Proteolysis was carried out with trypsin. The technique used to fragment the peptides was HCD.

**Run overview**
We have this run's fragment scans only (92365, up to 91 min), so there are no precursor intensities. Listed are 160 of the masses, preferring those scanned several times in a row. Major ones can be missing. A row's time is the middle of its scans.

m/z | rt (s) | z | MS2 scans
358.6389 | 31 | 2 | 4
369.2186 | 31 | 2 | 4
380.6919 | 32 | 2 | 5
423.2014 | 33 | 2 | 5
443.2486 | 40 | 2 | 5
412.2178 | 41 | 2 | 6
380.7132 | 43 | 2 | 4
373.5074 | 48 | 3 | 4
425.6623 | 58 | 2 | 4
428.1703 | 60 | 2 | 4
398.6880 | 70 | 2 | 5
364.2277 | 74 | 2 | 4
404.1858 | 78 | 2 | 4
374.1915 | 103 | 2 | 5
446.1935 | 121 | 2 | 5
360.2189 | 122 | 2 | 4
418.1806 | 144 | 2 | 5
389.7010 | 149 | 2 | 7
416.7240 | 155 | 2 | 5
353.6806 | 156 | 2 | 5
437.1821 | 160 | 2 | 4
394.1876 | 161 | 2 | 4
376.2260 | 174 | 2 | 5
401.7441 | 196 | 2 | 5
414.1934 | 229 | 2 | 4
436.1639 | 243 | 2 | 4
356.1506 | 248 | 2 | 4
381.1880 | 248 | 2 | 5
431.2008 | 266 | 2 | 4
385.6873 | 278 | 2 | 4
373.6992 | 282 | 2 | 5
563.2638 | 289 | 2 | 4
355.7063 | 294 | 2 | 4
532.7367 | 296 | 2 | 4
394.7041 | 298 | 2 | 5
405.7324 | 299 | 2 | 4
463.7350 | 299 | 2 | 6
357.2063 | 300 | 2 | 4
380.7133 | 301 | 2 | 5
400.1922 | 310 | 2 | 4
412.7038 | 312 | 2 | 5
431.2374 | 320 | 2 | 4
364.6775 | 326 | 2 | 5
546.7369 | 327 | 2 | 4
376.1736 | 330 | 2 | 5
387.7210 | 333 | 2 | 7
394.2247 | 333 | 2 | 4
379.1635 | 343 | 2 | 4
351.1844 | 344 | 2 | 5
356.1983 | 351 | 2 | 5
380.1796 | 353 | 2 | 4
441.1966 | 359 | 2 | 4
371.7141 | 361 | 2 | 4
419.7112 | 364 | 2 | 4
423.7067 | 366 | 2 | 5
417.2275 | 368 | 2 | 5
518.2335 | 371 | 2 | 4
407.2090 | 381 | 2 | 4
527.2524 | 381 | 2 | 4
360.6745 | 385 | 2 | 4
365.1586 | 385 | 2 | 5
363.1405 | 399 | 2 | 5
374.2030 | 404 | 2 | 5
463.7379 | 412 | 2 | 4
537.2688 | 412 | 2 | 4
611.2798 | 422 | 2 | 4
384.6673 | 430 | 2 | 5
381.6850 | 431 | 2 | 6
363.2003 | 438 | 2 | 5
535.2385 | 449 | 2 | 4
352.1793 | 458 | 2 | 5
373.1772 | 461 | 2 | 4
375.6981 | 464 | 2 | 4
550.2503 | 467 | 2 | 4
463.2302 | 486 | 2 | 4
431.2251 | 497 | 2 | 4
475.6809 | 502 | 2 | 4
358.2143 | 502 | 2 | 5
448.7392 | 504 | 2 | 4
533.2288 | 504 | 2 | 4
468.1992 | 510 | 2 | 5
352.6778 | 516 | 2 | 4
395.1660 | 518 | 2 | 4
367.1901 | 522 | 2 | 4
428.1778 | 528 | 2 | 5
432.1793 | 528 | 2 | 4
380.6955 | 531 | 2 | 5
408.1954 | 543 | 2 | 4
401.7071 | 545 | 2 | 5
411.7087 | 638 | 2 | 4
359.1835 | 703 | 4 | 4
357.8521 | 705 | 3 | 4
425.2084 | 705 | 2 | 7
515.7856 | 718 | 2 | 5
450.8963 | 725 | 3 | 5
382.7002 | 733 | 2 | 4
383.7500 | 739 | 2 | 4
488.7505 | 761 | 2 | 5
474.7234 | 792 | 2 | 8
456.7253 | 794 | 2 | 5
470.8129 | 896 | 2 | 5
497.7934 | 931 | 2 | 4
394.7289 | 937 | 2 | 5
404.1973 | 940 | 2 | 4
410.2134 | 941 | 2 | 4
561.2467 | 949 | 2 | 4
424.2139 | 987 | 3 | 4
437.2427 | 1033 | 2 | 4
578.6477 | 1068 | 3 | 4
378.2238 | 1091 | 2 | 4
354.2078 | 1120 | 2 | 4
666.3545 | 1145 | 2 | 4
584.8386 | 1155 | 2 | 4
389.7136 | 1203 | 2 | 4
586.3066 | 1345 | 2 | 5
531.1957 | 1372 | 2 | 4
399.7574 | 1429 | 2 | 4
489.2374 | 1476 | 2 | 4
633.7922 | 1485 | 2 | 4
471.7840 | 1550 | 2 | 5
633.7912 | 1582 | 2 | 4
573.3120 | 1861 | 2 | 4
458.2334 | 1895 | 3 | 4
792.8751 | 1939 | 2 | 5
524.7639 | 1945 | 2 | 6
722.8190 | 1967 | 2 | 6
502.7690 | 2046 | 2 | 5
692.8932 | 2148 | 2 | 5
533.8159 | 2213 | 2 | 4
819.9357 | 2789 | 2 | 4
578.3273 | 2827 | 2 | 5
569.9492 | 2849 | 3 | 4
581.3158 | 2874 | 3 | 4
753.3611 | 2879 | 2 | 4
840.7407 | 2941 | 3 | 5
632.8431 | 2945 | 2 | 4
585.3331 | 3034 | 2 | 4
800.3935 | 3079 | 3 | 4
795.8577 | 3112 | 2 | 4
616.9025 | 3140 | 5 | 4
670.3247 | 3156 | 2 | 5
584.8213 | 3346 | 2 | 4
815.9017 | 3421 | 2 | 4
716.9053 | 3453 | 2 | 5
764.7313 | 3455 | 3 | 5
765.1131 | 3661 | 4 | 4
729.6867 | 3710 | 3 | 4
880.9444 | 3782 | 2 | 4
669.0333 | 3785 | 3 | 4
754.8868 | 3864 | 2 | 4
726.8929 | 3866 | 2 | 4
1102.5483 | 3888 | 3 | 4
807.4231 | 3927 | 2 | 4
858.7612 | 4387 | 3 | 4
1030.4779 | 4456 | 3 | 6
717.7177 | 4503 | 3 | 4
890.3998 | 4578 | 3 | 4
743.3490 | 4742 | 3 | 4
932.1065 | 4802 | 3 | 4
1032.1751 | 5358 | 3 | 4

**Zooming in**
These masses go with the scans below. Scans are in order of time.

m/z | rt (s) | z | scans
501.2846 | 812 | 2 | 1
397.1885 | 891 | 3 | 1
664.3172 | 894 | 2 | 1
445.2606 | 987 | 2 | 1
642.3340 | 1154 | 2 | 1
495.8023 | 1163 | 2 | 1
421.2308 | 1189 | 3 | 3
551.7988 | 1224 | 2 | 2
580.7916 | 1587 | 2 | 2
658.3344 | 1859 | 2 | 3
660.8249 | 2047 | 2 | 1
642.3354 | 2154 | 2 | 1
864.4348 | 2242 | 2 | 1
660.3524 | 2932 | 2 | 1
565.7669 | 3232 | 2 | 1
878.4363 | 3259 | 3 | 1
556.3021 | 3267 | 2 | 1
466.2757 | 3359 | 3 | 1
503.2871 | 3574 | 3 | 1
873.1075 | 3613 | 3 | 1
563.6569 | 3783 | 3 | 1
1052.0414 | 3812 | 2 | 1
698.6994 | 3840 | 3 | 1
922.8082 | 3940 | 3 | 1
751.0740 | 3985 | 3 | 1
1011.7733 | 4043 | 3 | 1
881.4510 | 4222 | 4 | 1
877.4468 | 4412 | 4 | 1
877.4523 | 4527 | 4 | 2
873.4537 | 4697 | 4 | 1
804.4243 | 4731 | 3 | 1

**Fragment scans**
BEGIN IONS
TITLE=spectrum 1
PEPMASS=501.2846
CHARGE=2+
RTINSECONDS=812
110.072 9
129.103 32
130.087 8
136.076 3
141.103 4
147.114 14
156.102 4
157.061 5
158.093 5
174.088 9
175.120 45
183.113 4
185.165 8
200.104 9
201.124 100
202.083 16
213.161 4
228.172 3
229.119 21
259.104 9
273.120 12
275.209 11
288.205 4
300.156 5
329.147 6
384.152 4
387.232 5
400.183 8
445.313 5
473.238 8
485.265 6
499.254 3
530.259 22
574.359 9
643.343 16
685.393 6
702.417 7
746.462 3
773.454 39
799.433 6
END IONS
Putative peptide: DIAQEAVKK
ID confidence: 99%
Ion assignments: 201.124 -> a2; 773.454 -> y7; 129.103 -> y1-H2O; 229.119 -> b2; 147.114 -> y1; 275.209 -> y2; 200.104 -> internal-AQ; 574.359 -> y5; 400.183 -> internal-AQEA; 130.087 -> y1-NH3; 702.417 -> y6; 329.147 -> internal-AQE; 685.393 -> y6-NH3; 300.156 -> b3; 445.313 -> y4; 387.232 -> y7^2; 228.172 -> internal-VK
Likely also present: NSGVIGPNDK (2+, m/z 500.76): 202.083 -> b2; 259.104 -> b3; 473.238 -> y4; 530.259 -> y5; 643.343 -> y6; 799.433 -> y8

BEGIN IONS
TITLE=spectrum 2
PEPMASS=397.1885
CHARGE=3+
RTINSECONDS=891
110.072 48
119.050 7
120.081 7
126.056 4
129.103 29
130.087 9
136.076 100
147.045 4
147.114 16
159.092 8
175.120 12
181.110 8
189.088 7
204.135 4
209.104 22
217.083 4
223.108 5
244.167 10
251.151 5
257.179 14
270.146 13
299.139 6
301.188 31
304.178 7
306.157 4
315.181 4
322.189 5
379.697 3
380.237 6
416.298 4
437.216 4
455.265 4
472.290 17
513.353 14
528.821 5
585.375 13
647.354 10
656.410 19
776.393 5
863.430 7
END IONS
Putative peptide: YYSEGEWKK
ID confidence: 99%
Ion assignments: 136.076 -> imm Y; 129.103 -> y1-H2O; 147.114 -> y1; 647.354 -> y5; 130.087 -> y1-NH3; 159.092 -> imm W; 863.430 -> y7; 299.139 -> a2; 776.393 -> y6; 379.697 -> y6-H2O^2

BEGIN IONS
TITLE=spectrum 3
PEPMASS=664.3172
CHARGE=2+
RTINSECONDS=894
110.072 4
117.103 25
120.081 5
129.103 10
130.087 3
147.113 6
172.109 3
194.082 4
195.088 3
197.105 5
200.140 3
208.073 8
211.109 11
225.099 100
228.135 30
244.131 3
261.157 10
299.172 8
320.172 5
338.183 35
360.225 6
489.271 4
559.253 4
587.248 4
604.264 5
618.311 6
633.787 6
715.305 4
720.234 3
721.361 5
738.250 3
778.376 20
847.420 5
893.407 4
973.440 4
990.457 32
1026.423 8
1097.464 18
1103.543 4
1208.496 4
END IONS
Putative peptide: SHIPDGPGYQEK
ID confidence: 99%
Ion assignments: 225.099 -> b2; 338.183 -> b3; 990.457 -> y9; 778.376 -> y7; 129.103 -> y1-H2O; 147.113 -> y1; 197.105 -> a2; 721.361 -> y6; 320.172 -> b3-H2O; 587.248 -> internal-PDGPGY; 110.072 -> imm H; 893.407 -> y8; 1103.543 -> y10; 130.087 -> y1-NH3

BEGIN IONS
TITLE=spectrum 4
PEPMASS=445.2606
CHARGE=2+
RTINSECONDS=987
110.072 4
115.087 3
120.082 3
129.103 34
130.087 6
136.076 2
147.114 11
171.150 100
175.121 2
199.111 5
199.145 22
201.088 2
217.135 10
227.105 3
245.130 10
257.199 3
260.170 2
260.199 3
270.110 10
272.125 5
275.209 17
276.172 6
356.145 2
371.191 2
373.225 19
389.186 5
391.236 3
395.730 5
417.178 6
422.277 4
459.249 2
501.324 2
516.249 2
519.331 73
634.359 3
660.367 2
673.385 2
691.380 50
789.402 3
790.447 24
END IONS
Putative peptide: VVGDPFKK
ID confidence: 99%
Ion assignments: 171.150 -> a2; 519.331 -> y4; 691.380 -> y6; 129.103 -> y1-H2O; 790.447 -> y7; 199.145 -> b2; 373.225 -> internal-PFK; 275.209 -> y2; 147.114 -> y1; 270.110 -> internal-GDP; 245.130 -> internal-PF; 217.135 -> internal-PF-CO; 276.172 -> internal-FK; 130.087 -> y1-NH3; 417.178 -> internal-GDPF; 272.125 -> internal-VGD; 395.730 -> y7^2; 422.277 -> y3; 257.199 -> y2-H2O; 120.082 -> imm F; 634.359 -> y5; 501.324 -> y4-H2O; 260.170 -> y4^2; 371.191 -> b4

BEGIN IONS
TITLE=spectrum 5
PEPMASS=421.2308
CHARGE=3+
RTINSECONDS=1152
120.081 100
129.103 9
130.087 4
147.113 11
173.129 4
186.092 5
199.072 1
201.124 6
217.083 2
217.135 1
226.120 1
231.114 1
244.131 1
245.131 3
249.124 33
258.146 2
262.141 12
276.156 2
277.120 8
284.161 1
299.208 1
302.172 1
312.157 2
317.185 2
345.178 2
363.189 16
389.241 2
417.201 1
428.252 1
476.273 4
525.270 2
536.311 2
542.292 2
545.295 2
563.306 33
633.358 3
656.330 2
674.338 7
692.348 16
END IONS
Putative peptide: KAVENSPFLEK
ID confidence: 99%
Ion assignments: 120.081 -> imm F; 147.113 -> y1; 129.103 -> y1-H2O; 130.087 -> y1-NH3; 633.358 -> y5; 245.131 -> internal-PF; 389.241 -> y3; 536.311 -> y4; 276.156 -> y2; 258.146 -> y2-H2O; 525.270 -> b5-NH3; 317.185 -> y5^2; 542.292 -> b5; 217.135 -> internal-PF-CO; 299.208 -> b3; 428.252 -> b4

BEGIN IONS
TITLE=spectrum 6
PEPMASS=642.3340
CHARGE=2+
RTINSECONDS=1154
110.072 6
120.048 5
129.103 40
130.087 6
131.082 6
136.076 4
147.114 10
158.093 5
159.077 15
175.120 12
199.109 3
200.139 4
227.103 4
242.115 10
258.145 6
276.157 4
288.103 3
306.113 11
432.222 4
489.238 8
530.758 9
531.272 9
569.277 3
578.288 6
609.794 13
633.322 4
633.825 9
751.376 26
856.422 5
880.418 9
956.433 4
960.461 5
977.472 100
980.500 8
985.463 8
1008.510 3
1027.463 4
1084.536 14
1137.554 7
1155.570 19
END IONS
Putative peptide: KAVENSPFLEK, carrying a sodium ion in place of a proton (+21.982 Da) at an undetermined site
ID confidence: 90%
Ion assignments: 129.103 -> y1-H2O; 1155.570 -> y10; 1084.536 -> y9; 147.114 -> y1; 633.825 -> precursor-NH3^2; 985.463 -> y8; 1137.554 -> b10; 130.087 -> y1-NH3; 578.288 -> y10^2; 258.145 -> y2-H2O; 200.139 -> b2; 633.322 -> precursor-H2O^2; 276.157 -> y2; 432.222 -> b4-H2O; 1008.510 -> b9; 569.277 -> b10^2

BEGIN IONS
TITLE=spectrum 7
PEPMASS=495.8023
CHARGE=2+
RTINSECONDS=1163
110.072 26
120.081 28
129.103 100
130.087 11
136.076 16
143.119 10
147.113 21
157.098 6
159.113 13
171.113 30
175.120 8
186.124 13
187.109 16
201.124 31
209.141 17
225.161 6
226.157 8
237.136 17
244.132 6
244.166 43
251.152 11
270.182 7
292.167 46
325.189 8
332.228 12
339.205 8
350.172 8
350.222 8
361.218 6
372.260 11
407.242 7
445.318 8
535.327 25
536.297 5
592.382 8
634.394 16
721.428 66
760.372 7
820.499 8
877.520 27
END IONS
Putative peptide: LGVSVYKPK
ID confidence: 99%
Ion assignments: 129.103 -> y1-H2O; 721.428 -> y6; 292.167 -> internal-YK; 244.166 -> y2; 171.113 -> b2; 877.520 -> y8; 535.327 -> y4; 147.113 -> y1; 634.394 -> y5; 136.076 -> imm Y; 187.109 -> internal-VS; 159.113 -> internal-VS-CO; 130.087 -> y1-NH3; 372.260 -> y3; 143.119 -> a2; 820.499 -> y7; 226.157 -> y2-H2O; 350.172 -> internal-SVY; 339.205 -> b4-H2O; 270.182 -> b3; 157.098 -> internal-GV; 361.218 -> y6^2; 244.132 -> internal-GVS

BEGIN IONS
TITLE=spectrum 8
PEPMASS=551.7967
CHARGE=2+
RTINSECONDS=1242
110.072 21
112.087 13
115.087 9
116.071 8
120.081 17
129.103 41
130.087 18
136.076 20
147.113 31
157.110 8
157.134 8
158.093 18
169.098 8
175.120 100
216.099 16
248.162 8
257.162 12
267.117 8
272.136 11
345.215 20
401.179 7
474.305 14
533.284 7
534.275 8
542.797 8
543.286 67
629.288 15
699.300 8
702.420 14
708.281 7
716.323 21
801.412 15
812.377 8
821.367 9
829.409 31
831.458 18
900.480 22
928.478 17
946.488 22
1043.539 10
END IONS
Putative peptide: RDEVESLVR
ID confidence: 99%
Ion assignments: 175.120 -> y1; 543.286 -> precursor-NH3^2; 829.409 -> b7; 900.480 -> a8; 946.488 -> y8; 716.323 -> b6; 831.458 -> y7; 158.093 -> y1-NH3; 928.478 -> b8; 801.412 -> a7; 629.288 -> b5; 702.420 -> y6; 474.305 -> y4; 112.087 -> imm R-NH3; 257.162 -> y2-NH3; 272.136 -> b2; 157.110 -> y1-H2O; 542.797 -> precursor-H2O^2; 699.300 -> b6-NH3; 812.377 -> b7-NH3; 401.179 -> b3

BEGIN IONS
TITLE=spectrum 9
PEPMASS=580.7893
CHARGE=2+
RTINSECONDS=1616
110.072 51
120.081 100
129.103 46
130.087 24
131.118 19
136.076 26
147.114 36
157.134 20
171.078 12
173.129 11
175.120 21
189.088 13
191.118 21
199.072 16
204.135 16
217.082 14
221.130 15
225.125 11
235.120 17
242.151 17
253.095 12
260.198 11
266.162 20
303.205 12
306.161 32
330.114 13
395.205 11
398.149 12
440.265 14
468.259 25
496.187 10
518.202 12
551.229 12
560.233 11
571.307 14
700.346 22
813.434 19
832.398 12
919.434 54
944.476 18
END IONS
Putative peptide: IQSGSGPLDMR
ID confidence: 75%
Alternative assignments: another sequence or form (25%)
Ion assignments: 919.434 -> y9; 306.161 -> y2; 175.120 -> y1; 242.151 -> b2; 832.398 -> y8; 225.125 -> b2-NH3

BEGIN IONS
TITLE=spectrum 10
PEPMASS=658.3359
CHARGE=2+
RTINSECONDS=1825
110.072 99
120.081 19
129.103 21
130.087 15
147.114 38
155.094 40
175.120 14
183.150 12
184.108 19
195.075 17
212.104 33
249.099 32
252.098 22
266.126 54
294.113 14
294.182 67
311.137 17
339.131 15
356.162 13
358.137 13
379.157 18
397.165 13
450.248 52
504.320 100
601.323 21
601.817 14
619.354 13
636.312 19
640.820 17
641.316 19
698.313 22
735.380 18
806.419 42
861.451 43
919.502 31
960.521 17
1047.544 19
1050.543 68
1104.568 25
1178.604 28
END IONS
Putative peptide: none found
Part of the spectrum fits: HQMIAVADAGFR (2+, m/z 658.33): 175.120 -> y1; 266.126 -> b2; 397.165 -> b3; 450.248 -> y4; 636.312 -> y6; 735.380 -> y7; 806.419 -> y8; 919.502 -> y9; 1050.543 -> y10; 1178.604 -> y11

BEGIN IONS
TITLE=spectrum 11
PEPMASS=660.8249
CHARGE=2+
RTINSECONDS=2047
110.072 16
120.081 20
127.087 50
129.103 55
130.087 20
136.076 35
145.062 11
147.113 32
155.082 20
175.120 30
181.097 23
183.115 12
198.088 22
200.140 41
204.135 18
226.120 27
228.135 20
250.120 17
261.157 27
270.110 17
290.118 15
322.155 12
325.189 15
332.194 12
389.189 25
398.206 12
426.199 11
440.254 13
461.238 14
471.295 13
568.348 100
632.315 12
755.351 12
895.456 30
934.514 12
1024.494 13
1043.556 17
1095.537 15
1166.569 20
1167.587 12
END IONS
Putative peptide: GPN[+0.9840]GVSFTVEQGK
ID confidence: 99%
Ion assignments: 129.103 -> y1-H2O; 127.087 -> a2; 147.113 -> y1; 895.456 -> y8; 1166.569 -> y11; 155.082 -> b2; 120.081 -> imm F; 130.087 -> y1-NH3; 204.135 -> y2; 270.110 -> b3; 461.238 -> y4; 632.315 -> y12^2; 398.206 -> a5; 332.194 -> y3; 426.199 -> b5

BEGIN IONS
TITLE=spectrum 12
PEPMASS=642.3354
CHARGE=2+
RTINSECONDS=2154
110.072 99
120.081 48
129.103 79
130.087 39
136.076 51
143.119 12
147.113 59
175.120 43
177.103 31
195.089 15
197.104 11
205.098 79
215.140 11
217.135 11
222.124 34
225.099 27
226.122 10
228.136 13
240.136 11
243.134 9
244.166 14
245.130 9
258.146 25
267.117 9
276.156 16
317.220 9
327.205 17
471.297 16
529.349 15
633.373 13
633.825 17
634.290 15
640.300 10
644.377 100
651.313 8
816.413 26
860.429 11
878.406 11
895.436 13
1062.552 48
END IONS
Putative peptide: unassigned

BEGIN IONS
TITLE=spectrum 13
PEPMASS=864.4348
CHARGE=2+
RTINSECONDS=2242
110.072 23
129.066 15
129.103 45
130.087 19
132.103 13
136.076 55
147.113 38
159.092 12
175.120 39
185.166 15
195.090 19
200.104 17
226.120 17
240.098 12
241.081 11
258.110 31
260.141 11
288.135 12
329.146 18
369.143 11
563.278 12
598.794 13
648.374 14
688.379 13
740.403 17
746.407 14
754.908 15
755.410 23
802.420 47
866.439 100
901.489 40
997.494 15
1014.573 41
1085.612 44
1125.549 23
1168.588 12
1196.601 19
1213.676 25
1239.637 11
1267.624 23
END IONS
Putative peptide: not identified

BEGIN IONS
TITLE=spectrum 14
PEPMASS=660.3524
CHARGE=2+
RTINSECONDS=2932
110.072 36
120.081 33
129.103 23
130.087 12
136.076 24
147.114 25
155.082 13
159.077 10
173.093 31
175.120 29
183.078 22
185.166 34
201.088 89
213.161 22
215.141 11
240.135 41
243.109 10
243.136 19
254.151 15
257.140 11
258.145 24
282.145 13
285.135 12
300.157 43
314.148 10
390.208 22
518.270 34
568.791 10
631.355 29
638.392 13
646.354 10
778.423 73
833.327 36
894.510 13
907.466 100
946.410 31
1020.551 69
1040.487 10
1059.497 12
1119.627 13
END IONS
Putative peptide: EAVIEFIQTNR
ID confidence: 99%
Ion assignments: 907.466 -> y7; 201.088 -> b2; 778.423 -> y6; 1020.551 -> y8; 300.157 -> b3; 185.166 -> internal-VI-CO; 518.270 -> y4; 120.081 -> imm F; 173.093 -> a2; 175.120 -> y1; 631.355 -> y5; 213.161 -> internal-VI; 390.208 -> y3; 183.078 -> b2-H2O; 243.136 -> internal-IE; 1119.627 -> y9; 282.145 -> b3-H2O; 215.141 -> internal-IE-CO

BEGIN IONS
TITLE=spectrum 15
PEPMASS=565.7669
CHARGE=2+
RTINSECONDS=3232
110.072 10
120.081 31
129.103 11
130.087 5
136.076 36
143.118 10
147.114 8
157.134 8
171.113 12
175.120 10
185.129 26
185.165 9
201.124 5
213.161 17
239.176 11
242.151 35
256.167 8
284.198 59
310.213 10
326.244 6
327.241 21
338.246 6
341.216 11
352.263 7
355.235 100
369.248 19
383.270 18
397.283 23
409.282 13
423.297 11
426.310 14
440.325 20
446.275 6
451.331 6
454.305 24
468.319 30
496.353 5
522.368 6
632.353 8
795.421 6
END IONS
Putative peptide: DGYYWLTGR
ID confidence: 90%
Ion assignments: 136.076 -> imm Y; 175.120 -> y1; 632.353 -> y5; 446.275 -> y4; 795.421 -> y6

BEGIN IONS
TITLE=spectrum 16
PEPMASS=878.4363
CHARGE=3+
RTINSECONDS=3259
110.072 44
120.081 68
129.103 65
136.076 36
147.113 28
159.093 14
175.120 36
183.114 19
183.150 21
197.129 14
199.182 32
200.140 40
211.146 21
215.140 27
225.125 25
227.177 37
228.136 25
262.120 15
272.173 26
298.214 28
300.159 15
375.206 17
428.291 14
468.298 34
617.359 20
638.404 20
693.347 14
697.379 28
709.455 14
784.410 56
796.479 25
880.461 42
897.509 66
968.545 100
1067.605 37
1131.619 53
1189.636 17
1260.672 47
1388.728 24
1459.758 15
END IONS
Putative peptide: QVFSTQM[+15.9949]GLSDQDIVALSGGHTLGR
ID confidence: 90%
Ion assignments: 120.081 -> imm F; 784.410 -> y8; 110.072 -> imm H; 200.140 -> a2; 1067.605 -> y11; 175.120 -> y1; 697.379 -> y7; 228.136 -> b2; 375.206 -> b3

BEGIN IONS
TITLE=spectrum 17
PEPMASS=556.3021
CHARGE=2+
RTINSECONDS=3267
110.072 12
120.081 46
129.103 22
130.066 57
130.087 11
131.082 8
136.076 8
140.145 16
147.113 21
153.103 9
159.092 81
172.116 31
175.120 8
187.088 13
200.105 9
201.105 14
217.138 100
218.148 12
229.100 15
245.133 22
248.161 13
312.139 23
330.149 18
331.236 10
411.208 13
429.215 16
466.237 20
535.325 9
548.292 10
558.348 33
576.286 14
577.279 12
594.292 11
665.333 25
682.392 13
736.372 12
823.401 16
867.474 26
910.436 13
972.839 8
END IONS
Putative peptide: MLGQFGFLAK
ID confidence: 99%
Ion assignments: 217.138 -> a2; 120.081 -> imm F; 867.474 -> y8; 129.103 -> y1-H2O; 245.133 -> b2; 147.113 -> y1; 682.392 -> y6; 218.148 -> y2; 577.279 -> b5; 130.087 -> y1-NH3; 331.236 -> y3; 535.325 -> y5

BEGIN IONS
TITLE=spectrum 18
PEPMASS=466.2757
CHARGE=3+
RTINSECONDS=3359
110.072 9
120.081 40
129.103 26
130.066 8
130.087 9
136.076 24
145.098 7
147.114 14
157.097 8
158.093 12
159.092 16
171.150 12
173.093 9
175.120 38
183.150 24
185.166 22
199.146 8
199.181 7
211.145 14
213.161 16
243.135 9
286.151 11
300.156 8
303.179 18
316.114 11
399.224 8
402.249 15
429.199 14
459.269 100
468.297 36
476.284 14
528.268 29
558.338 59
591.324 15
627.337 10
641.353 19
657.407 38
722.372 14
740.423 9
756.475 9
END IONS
Putative peptide: VLEADIVVVGVGAR
ID confidence: 99%
Ion assignments: 459.269 -> y5; 558.338 -> y6; 657.407 -> y7; 175.120 -> y1; 528.268 -> b5; 129.103 -> internal-VG-CO; 185.166 -> a2; 641.353 -> b6; 303.179 -> y3; 213.161 -> b2; 402.249 -> y4; 429.199 -> internal-LEAD; 171.150 -> internal-VV-CO; 158.093 -> y1-NH3; 286.151 -> y3-NH3; 316.114 -> internal-EAD; 756.475 -> y8; 740.423 -> b7; 243.135 -> internal-LE; 157.097 -> internal-VG; 300.156 -> internal-ADI; 399.224 -> internal-ADIV; 199.146 -> internal-VV

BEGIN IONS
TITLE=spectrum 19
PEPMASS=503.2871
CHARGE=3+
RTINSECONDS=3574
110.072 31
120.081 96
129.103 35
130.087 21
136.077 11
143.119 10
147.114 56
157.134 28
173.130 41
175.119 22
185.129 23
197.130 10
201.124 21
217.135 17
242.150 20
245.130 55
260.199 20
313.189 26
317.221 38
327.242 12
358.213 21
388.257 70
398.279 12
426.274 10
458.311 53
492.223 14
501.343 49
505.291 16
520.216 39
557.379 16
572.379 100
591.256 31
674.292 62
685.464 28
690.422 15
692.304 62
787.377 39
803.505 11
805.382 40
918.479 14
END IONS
Putative peptide: EGDVHATLLALAGLK
ID confidence: 99%
Ion assignments: 572.379 -> y6; 388.257 -> y4; 692.304 -> b7-H2O; 147.114 -> y1; 501.343 -> y5; 805.382 -> b8-H2O; 520.216 -> b5-H2O; 317.221 -> y3; 129.103 -> y1-H2O; 110.072 -> imm H; 591.256 -> b6-H2O; 157.134 -> internal-LA-CO; 685.464 -> y7; 313.189 -> internal-ALAG; 185.129 -> internal-LA; 130.087 -> y1-NH3; 242.150 -> internal-LAG; 260.199 -> y2; 918.479 -> b9-H2O

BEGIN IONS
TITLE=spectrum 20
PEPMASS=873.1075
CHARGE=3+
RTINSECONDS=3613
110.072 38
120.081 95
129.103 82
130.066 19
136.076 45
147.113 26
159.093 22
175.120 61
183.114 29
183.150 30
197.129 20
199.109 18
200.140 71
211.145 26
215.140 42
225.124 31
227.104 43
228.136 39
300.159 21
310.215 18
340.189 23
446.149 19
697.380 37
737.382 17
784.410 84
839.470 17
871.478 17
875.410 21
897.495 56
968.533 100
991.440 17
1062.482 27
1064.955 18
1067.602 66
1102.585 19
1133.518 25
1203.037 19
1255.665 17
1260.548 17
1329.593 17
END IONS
Against scan 16, this peptide measures about 15.99 Da lighter. Recurring here: that scan's b2, y1, y7, y8 and y11.
Putative peptide: QVFSTQMGLSDQDIVALSGGHTLGR
ID confidence: 90%
Ion assignments: 968.533 -> y10; 120.081 -> imm F; 784.410 -> y8; 200.140 -> a2; 1067.602 -> y11; 175.120 -> y1; 897.495 -> y9; 215.140 -> internal-TL; 228.136 -> b2; 110.072 -> imm H; 697.380 -> y7; 340.189 -> y7-H2O^2; 197.129 -> internal-TL-H2O

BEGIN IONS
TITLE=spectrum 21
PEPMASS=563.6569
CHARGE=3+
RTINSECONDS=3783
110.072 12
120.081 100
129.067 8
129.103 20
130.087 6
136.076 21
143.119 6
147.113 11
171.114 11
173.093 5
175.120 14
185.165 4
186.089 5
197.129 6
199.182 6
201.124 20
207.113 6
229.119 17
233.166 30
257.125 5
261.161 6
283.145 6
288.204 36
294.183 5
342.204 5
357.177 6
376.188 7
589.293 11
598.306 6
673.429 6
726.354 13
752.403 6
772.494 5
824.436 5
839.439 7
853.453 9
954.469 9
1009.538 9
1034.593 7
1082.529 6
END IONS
Putative peptide: AGQLTALDFVEGVIKK
ID confidence: 90%
Ion assignments: 120.081 -> imm F; 129.103 -> y1-H2O; 147.113 -> y1; 129.067 -> b2; 376.188 -> internal-LDF; 1034.593 -> y9; 673.429 -> y6; 130.087 -> y1-NH3; 752.403 -> b8-H2O; 257.125 -> b3; 772.494 -> y7

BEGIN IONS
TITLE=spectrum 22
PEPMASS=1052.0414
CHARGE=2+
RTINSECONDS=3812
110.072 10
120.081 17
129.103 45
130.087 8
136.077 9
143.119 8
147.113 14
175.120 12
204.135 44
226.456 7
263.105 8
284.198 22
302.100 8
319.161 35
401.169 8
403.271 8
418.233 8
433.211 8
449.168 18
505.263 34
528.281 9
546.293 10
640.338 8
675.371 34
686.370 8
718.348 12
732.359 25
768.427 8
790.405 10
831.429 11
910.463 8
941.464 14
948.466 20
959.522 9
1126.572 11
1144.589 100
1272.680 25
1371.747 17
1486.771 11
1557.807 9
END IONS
Putative peptide: LGIFDADVKPVGTDGISVDGK
ID confidence: 90%
Ion assignments: 1144.589 -> y12; 129.103 -> y1-H2O; 204.135 -> y2; 319.161 -> y3; 505.263 -> y5; 675.371 -> y7; 1272.680 -> y13; 732.359 -> b7; 284.198 -> b3; 948.466 -> y10; 449.168 -> internal-FDAD; 1371.747 -> y14; 120.081 -> imm F; 147.113 -> y1; 1126.572 -> y12-H2O; 1486.771 -> y15; 831.429 -> b8; 790.405 -> y8; 546.293 -> b5; 1557.807 -> y16; 528.281 -> b5-H2O; 959.522 -> b9; 418.233 -> y4; 686.370 -> y14^2; 401.169 -> internal-DADV; 143.119 -> a2; 910.463 -> y18^2; 263.105 -> internal-FD; 433.211 -> internal-GIFD; 302.100 -> internal-DAD; 130.087 -> y1-NH3

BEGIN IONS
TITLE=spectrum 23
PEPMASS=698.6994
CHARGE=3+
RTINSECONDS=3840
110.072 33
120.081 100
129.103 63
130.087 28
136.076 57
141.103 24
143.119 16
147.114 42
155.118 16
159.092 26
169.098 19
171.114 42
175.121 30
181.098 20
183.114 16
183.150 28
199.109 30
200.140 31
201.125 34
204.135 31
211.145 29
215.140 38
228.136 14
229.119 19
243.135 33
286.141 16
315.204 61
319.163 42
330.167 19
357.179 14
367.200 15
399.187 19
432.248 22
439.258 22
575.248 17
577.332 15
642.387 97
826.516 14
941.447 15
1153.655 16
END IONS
Putative peptide: LESMNPTPAPTEALPLLN[+0.9840]GK
ID confidence: 99%
Ion assignments: 642.387 -> y6; 129.103 -> y1-H2O; 147.114 -> y1; 319.163 -> y3; 215.140 -> a2; 243.135 -> b2; 204.135 -> y2; 130.087 -> y1-NH3; 432.248 -> y4; 439.258 -> internal-PLLN[+0.9840]; 330.167 -> b3; 399.187 -> internal-APTE; 575.248 -> b5; 1153.655 -> y11; 286.141 -> internal-LN[+0.9840]G; 941.447 -> b9; 577.332 -> y11^2; 367.200 -> internal-PTPA; 826.516 -> y8

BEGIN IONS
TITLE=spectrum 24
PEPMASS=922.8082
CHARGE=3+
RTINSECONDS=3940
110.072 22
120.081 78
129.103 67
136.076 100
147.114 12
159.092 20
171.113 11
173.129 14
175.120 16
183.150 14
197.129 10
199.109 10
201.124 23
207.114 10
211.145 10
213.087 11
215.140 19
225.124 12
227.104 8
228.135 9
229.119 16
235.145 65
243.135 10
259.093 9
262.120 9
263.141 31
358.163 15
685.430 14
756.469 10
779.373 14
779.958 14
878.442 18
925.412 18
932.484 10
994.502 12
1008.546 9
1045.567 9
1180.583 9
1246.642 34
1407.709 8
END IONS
Putative peptide: EGAATAVSHGLWLNIPDYDAPTQLVK
ID confidence: 90%
Ion assignments: 136.076 -> imm Y; 129.103 -> y1-H2O; 1246.642 -> y11; 110.072 -> imm H; 159.092 -> imm W; 685.430 -> y6; 994.502 -> b11; 147.114 -> y1; 756.469 -> y7; 1180.583 -> b12; 1407.709 -> b14

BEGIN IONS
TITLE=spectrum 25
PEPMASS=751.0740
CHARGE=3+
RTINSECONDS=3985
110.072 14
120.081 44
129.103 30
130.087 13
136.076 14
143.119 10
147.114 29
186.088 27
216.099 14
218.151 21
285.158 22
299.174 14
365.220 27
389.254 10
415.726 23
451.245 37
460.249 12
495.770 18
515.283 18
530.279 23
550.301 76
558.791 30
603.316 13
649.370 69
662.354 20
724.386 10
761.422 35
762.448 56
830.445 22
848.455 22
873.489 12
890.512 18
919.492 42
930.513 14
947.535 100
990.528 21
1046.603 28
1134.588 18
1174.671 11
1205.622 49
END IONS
Putative peptide: KGETVFVSAASGAVGQLVGQFAK
ID confidence: 99%
Ion assignments: 947.535 -> y9; 550.301 -> y5; 649.370 -> y6; 762.448 -> y7; 1205.622 -> b13; 120.081 -> imm F; 919.492 -> b9; 451.245 -> b9-H2O^2; 761.422 -> b7; 558.791 -> b12-H2O^2; 129.103 -> y1-H2O; 147.114 -> y1; 1046.603 -> y10; 186.088 -> internal-GQ; 365.220 -> y3; 415.726 -> b8-H2O^2; 530.279 -> b11-H2O^2; 848.455 -> b8; 285.158 -> internal-VGQ; 830.445 -> b8-H2O; 218.151 -> y2; 990.528 -> b10; 662.354 -> b6; 515.283 -> b5; 890.512 -> y8; 1134.588 -> b12; 495.770 -> b10^2; 930.513 -> y9-NH3; 299.174 -> internal-GQL; 216.099 -> internal-ASG; 130.087 -> y1-NH3; 603.316 -> b13^2; 873.489 -> y8-NH3; 460.249 -> b9^2; 1174.671 -> y12

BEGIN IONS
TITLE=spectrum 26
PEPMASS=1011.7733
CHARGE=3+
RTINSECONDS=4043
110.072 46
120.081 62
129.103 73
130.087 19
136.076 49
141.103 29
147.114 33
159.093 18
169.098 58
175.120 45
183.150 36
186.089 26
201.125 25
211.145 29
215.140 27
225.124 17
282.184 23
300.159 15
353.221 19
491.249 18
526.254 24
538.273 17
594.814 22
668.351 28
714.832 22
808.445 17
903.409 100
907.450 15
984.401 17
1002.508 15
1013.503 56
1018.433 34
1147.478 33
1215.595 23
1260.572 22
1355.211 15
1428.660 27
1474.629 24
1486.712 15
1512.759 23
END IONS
Putative peptide: LGLSIDEDGGDAEADM[+15.9949]PALEDPEADAEGSK
ID confidence: 60%
Alternative assignments: another sequence or form (40%)
Ion assignments: 903.409 -> y9; 129.103 -> y1-H2O; 1018.433 -> y10; 147.114 -> y1; 1147.478 -> y11; 1428.660 -> y14; 526.254 -> internal-PALED; 282.184 -> internal-PAL; 1260.572 -> y12; 714.832 -> y14^2; 130.087 -> y1-NH3; 353.221 -> b4-H2O; 491.249 -> y5

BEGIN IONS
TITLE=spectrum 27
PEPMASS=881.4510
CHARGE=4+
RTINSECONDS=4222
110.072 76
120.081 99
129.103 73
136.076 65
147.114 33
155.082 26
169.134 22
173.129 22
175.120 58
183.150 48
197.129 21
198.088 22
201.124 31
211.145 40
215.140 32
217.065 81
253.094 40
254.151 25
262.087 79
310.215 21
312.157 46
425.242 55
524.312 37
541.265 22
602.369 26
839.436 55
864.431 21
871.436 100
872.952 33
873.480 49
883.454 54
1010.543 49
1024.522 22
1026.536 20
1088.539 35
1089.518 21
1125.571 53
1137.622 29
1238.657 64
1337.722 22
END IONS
Putative peptide: M[+15.9949]NPLVSVLHLYDVVNAPGVTADISHM[+15.9949]DTGAVVR
ID confidence: 60%
Alternative assignments: another sequence or form (40%)
Ion assignments: 871.436 -> y17^2; 262.087 -> b2; 110.072 -> imm H; 136.076 -> imm Y; 175.120 -> y1; 839.436 -> y24^3; 602.369 -> y6; 254.151 -> internal-PGV; 1024.522 -> y10-CH4SO; 198.088 -> b2-CH4SO; 541.265 -> internal-PGVTAD; 864.431 -> y8; 310.215 -> internal-PLV

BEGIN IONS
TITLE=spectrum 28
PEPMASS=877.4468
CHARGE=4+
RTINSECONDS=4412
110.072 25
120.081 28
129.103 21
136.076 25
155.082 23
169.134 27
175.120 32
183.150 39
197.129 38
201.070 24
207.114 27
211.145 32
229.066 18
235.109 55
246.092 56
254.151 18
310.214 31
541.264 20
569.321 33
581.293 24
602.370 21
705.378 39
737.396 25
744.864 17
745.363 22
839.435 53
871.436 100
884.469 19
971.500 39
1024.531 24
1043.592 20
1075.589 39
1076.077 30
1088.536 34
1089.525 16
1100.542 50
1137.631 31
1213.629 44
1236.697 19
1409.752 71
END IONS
Putative peptide: MNPLVSVLHLYDVVNAPGVTADISHM[+15.9949]DTGAVVR
ID confidence: 60%
Alternative assignments: another sequence or form (40%)
Ion assignments: 871.436 -> y17^2; 246.092 -> b2; 839.435 -> y24^3; 1088.536 -> y10; 175.120 -> y1; 310.214 -> internal-PLV; 110.072 -> imm H; 136.076 -> imm Y; 581.293 -> y17^3; 745.363 -> y14^2 M+1; 602.370 -> y6; 541.264 -> internal-PGVTAD; 229.066 -> b2-NH3; 254.151 -> internal-PGV; 744.864 -> y14^2

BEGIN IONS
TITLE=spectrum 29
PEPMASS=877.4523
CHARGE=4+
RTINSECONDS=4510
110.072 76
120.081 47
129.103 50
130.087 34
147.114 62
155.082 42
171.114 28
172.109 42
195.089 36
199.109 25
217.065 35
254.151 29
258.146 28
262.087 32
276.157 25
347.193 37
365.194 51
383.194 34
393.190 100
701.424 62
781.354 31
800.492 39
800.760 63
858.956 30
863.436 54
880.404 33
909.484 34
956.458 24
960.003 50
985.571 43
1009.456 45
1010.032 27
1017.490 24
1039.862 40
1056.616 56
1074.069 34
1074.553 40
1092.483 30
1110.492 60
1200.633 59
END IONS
Putative peptide: M[+15.9949]NPLVSVLHLYDVVNAPGVTADISHMDTGAVVR
ID confidence: 50%
Alternative assignments: another sequence or form (50%)
Ion assignments: 110.072 -> imm H; 1056.616 -> b10-CH4SO; 863.436 -> y17^2; 960.003 -> b18-NH3^2; 262.087 -> b2

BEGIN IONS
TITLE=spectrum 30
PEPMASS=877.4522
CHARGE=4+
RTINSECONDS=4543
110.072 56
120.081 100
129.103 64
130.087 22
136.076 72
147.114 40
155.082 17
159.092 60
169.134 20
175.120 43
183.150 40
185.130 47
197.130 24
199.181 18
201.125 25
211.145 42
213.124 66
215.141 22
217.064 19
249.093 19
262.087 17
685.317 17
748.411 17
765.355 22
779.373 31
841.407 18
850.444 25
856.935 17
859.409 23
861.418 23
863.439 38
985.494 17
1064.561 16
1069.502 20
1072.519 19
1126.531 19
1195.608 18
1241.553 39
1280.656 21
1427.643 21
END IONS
Putative peptide: M[+15.9949]NPLVSVLHLYDVVNAPGVTADISHMDTGAVVR
ID confidence: 60%
Alternative assignments: another sequence or form (40%)
Ion assignments: 136.076 -> imm Y; 110.072 -> imm H; 175.120 -> y1; 863.439 -> y17^2; 1072.519 -> y10; 262.087 -> b2; 985.494 -> y9

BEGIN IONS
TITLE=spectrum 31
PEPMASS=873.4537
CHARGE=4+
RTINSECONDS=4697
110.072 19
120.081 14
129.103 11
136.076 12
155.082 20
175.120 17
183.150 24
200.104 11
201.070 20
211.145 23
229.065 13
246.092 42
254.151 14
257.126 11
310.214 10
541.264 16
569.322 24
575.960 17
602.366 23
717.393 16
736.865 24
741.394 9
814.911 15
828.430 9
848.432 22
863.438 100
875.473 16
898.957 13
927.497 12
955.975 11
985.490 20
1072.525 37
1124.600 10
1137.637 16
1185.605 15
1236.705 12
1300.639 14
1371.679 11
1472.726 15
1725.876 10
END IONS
Putative peptide: MNPLVSVLHLYDVVNAPGVTADISHMDTGAVVR
ID confidence: 99%
Ion assignments: 863.438 -> y17^2; 246.092 -> b2; 1072.525 -> y10; 183.150 -> internal-PL-CO; 736.865 -> y14^2; 602.366 -> y6; 211.145 -> internal-PL; 848.432 -> y8; 155.082 -> internal-PG; 985.490 -> y9; 110.072 -> imm H; 575.960 -> y17^3; 175.120 -> y1; 717.393 -> y7; 541.264 -> internal-PGVTAD; 814.911 -> y16^2; 1185.605 -> y11; 1472.726 -> y14; 254.151 -> internal-PGV; 1300.639 -> y12; 898.957 -> y18^2; 229.065 -> b2-NH3; 136.076 -> imm Y; 1371.679 -> y13; 955.975 -> y19^2; 1725.876 -> y17; 310.214 -> internal-PLV; 741.394 -> b7

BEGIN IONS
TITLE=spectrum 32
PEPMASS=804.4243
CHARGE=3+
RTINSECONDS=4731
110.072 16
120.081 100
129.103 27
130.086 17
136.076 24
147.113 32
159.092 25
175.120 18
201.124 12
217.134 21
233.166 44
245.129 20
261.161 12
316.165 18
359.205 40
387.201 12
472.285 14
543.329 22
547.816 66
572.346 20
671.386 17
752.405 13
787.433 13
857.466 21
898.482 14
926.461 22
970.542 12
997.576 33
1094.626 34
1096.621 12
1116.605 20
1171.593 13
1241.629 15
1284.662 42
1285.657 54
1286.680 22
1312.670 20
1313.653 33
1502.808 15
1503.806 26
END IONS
Putative peptide: LLHPFMPFVTEELWQALPSR
ID confidence: 90%
Ion assignments: 120.081 -> imm F; 359.205 -> y3; 159.092 -> imm W; 926.461 -> b15-NH3^2; 543.329 -> y5; 857.466 -> y7; 245.129 -> y2-NH3; 1312.670 -> b11; 175.120 -> y1; 671.386 -> y6; 110.072 -> imm H; 472.285 -> y4; 970.542 -> y8

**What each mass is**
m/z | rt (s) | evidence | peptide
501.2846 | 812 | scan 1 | DIAQEAVKK
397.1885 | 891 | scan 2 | YYSEGEWKK
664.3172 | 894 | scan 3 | SHIPDGPGYQEK
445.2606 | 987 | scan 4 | VVGDPFKK
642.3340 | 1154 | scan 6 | KAVENSPFLEK and a sodium ion in place of a proton (+21.982 Da), position not fixed by the fragments
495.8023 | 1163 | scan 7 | LGVSVYKPK
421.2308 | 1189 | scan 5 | KAVENSPFLEK
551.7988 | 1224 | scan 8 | RDEVESLVR
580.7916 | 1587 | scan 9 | IQSGSGPLDMR (uncertain)
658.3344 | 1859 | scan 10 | unknown
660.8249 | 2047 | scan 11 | GPN[+0.9840]GVSFTVEQGK
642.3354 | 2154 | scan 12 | unknown
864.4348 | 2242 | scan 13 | unknown
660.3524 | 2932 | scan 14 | EAVIEFIQTNR
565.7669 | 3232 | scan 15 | DGYYWLTGR
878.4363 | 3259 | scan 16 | QVFSTQM[+15.9949]GLSDQDIVALSGGHTLGR
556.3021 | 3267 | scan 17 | MLGQFGFLAK
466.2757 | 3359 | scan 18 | VLEADIVVVGVGAR
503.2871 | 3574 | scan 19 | EGDVHATLLALAGLK
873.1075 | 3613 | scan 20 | QVFSTQMGLSDQDIVALSGGHTLGR
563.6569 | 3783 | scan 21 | AGQLTALDFVEGVIKK
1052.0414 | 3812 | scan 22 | LGIFDADVKPVGTDGISVDGK
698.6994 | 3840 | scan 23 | LESMNPTPAPTEALPLLN[+0.9840]GK
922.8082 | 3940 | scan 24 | EGAATAVSHGLWLNIPDYDAPTQLVK
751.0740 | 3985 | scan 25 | KGETVFVSAASGAVGQLVGQFAK
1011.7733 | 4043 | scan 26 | LGLSIDEDGGDAEADM[+15.9949]PALEDPEADAEGSK (uncertain)
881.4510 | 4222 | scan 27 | M[+15.9949]NPLVSVLHLYDVVNAPGVTADISHM[+15.9949]DTGAVVR (uncertain)
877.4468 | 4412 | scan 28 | MNPLVSVLHLYDVVNAPGVTADISHM[+15.9949]DTGAVVR (uncertain)
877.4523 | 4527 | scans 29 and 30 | M[+15.9949]NPLVSVLHLYDVVNAPGVTADISHMDTGAVVR (uncertain)
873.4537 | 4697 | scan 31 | MNPLVSVLHLYDVVNAPGVTADISHMDTGAVVR
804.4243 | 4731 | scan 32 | LLHPFMPFVTEELWQALPSR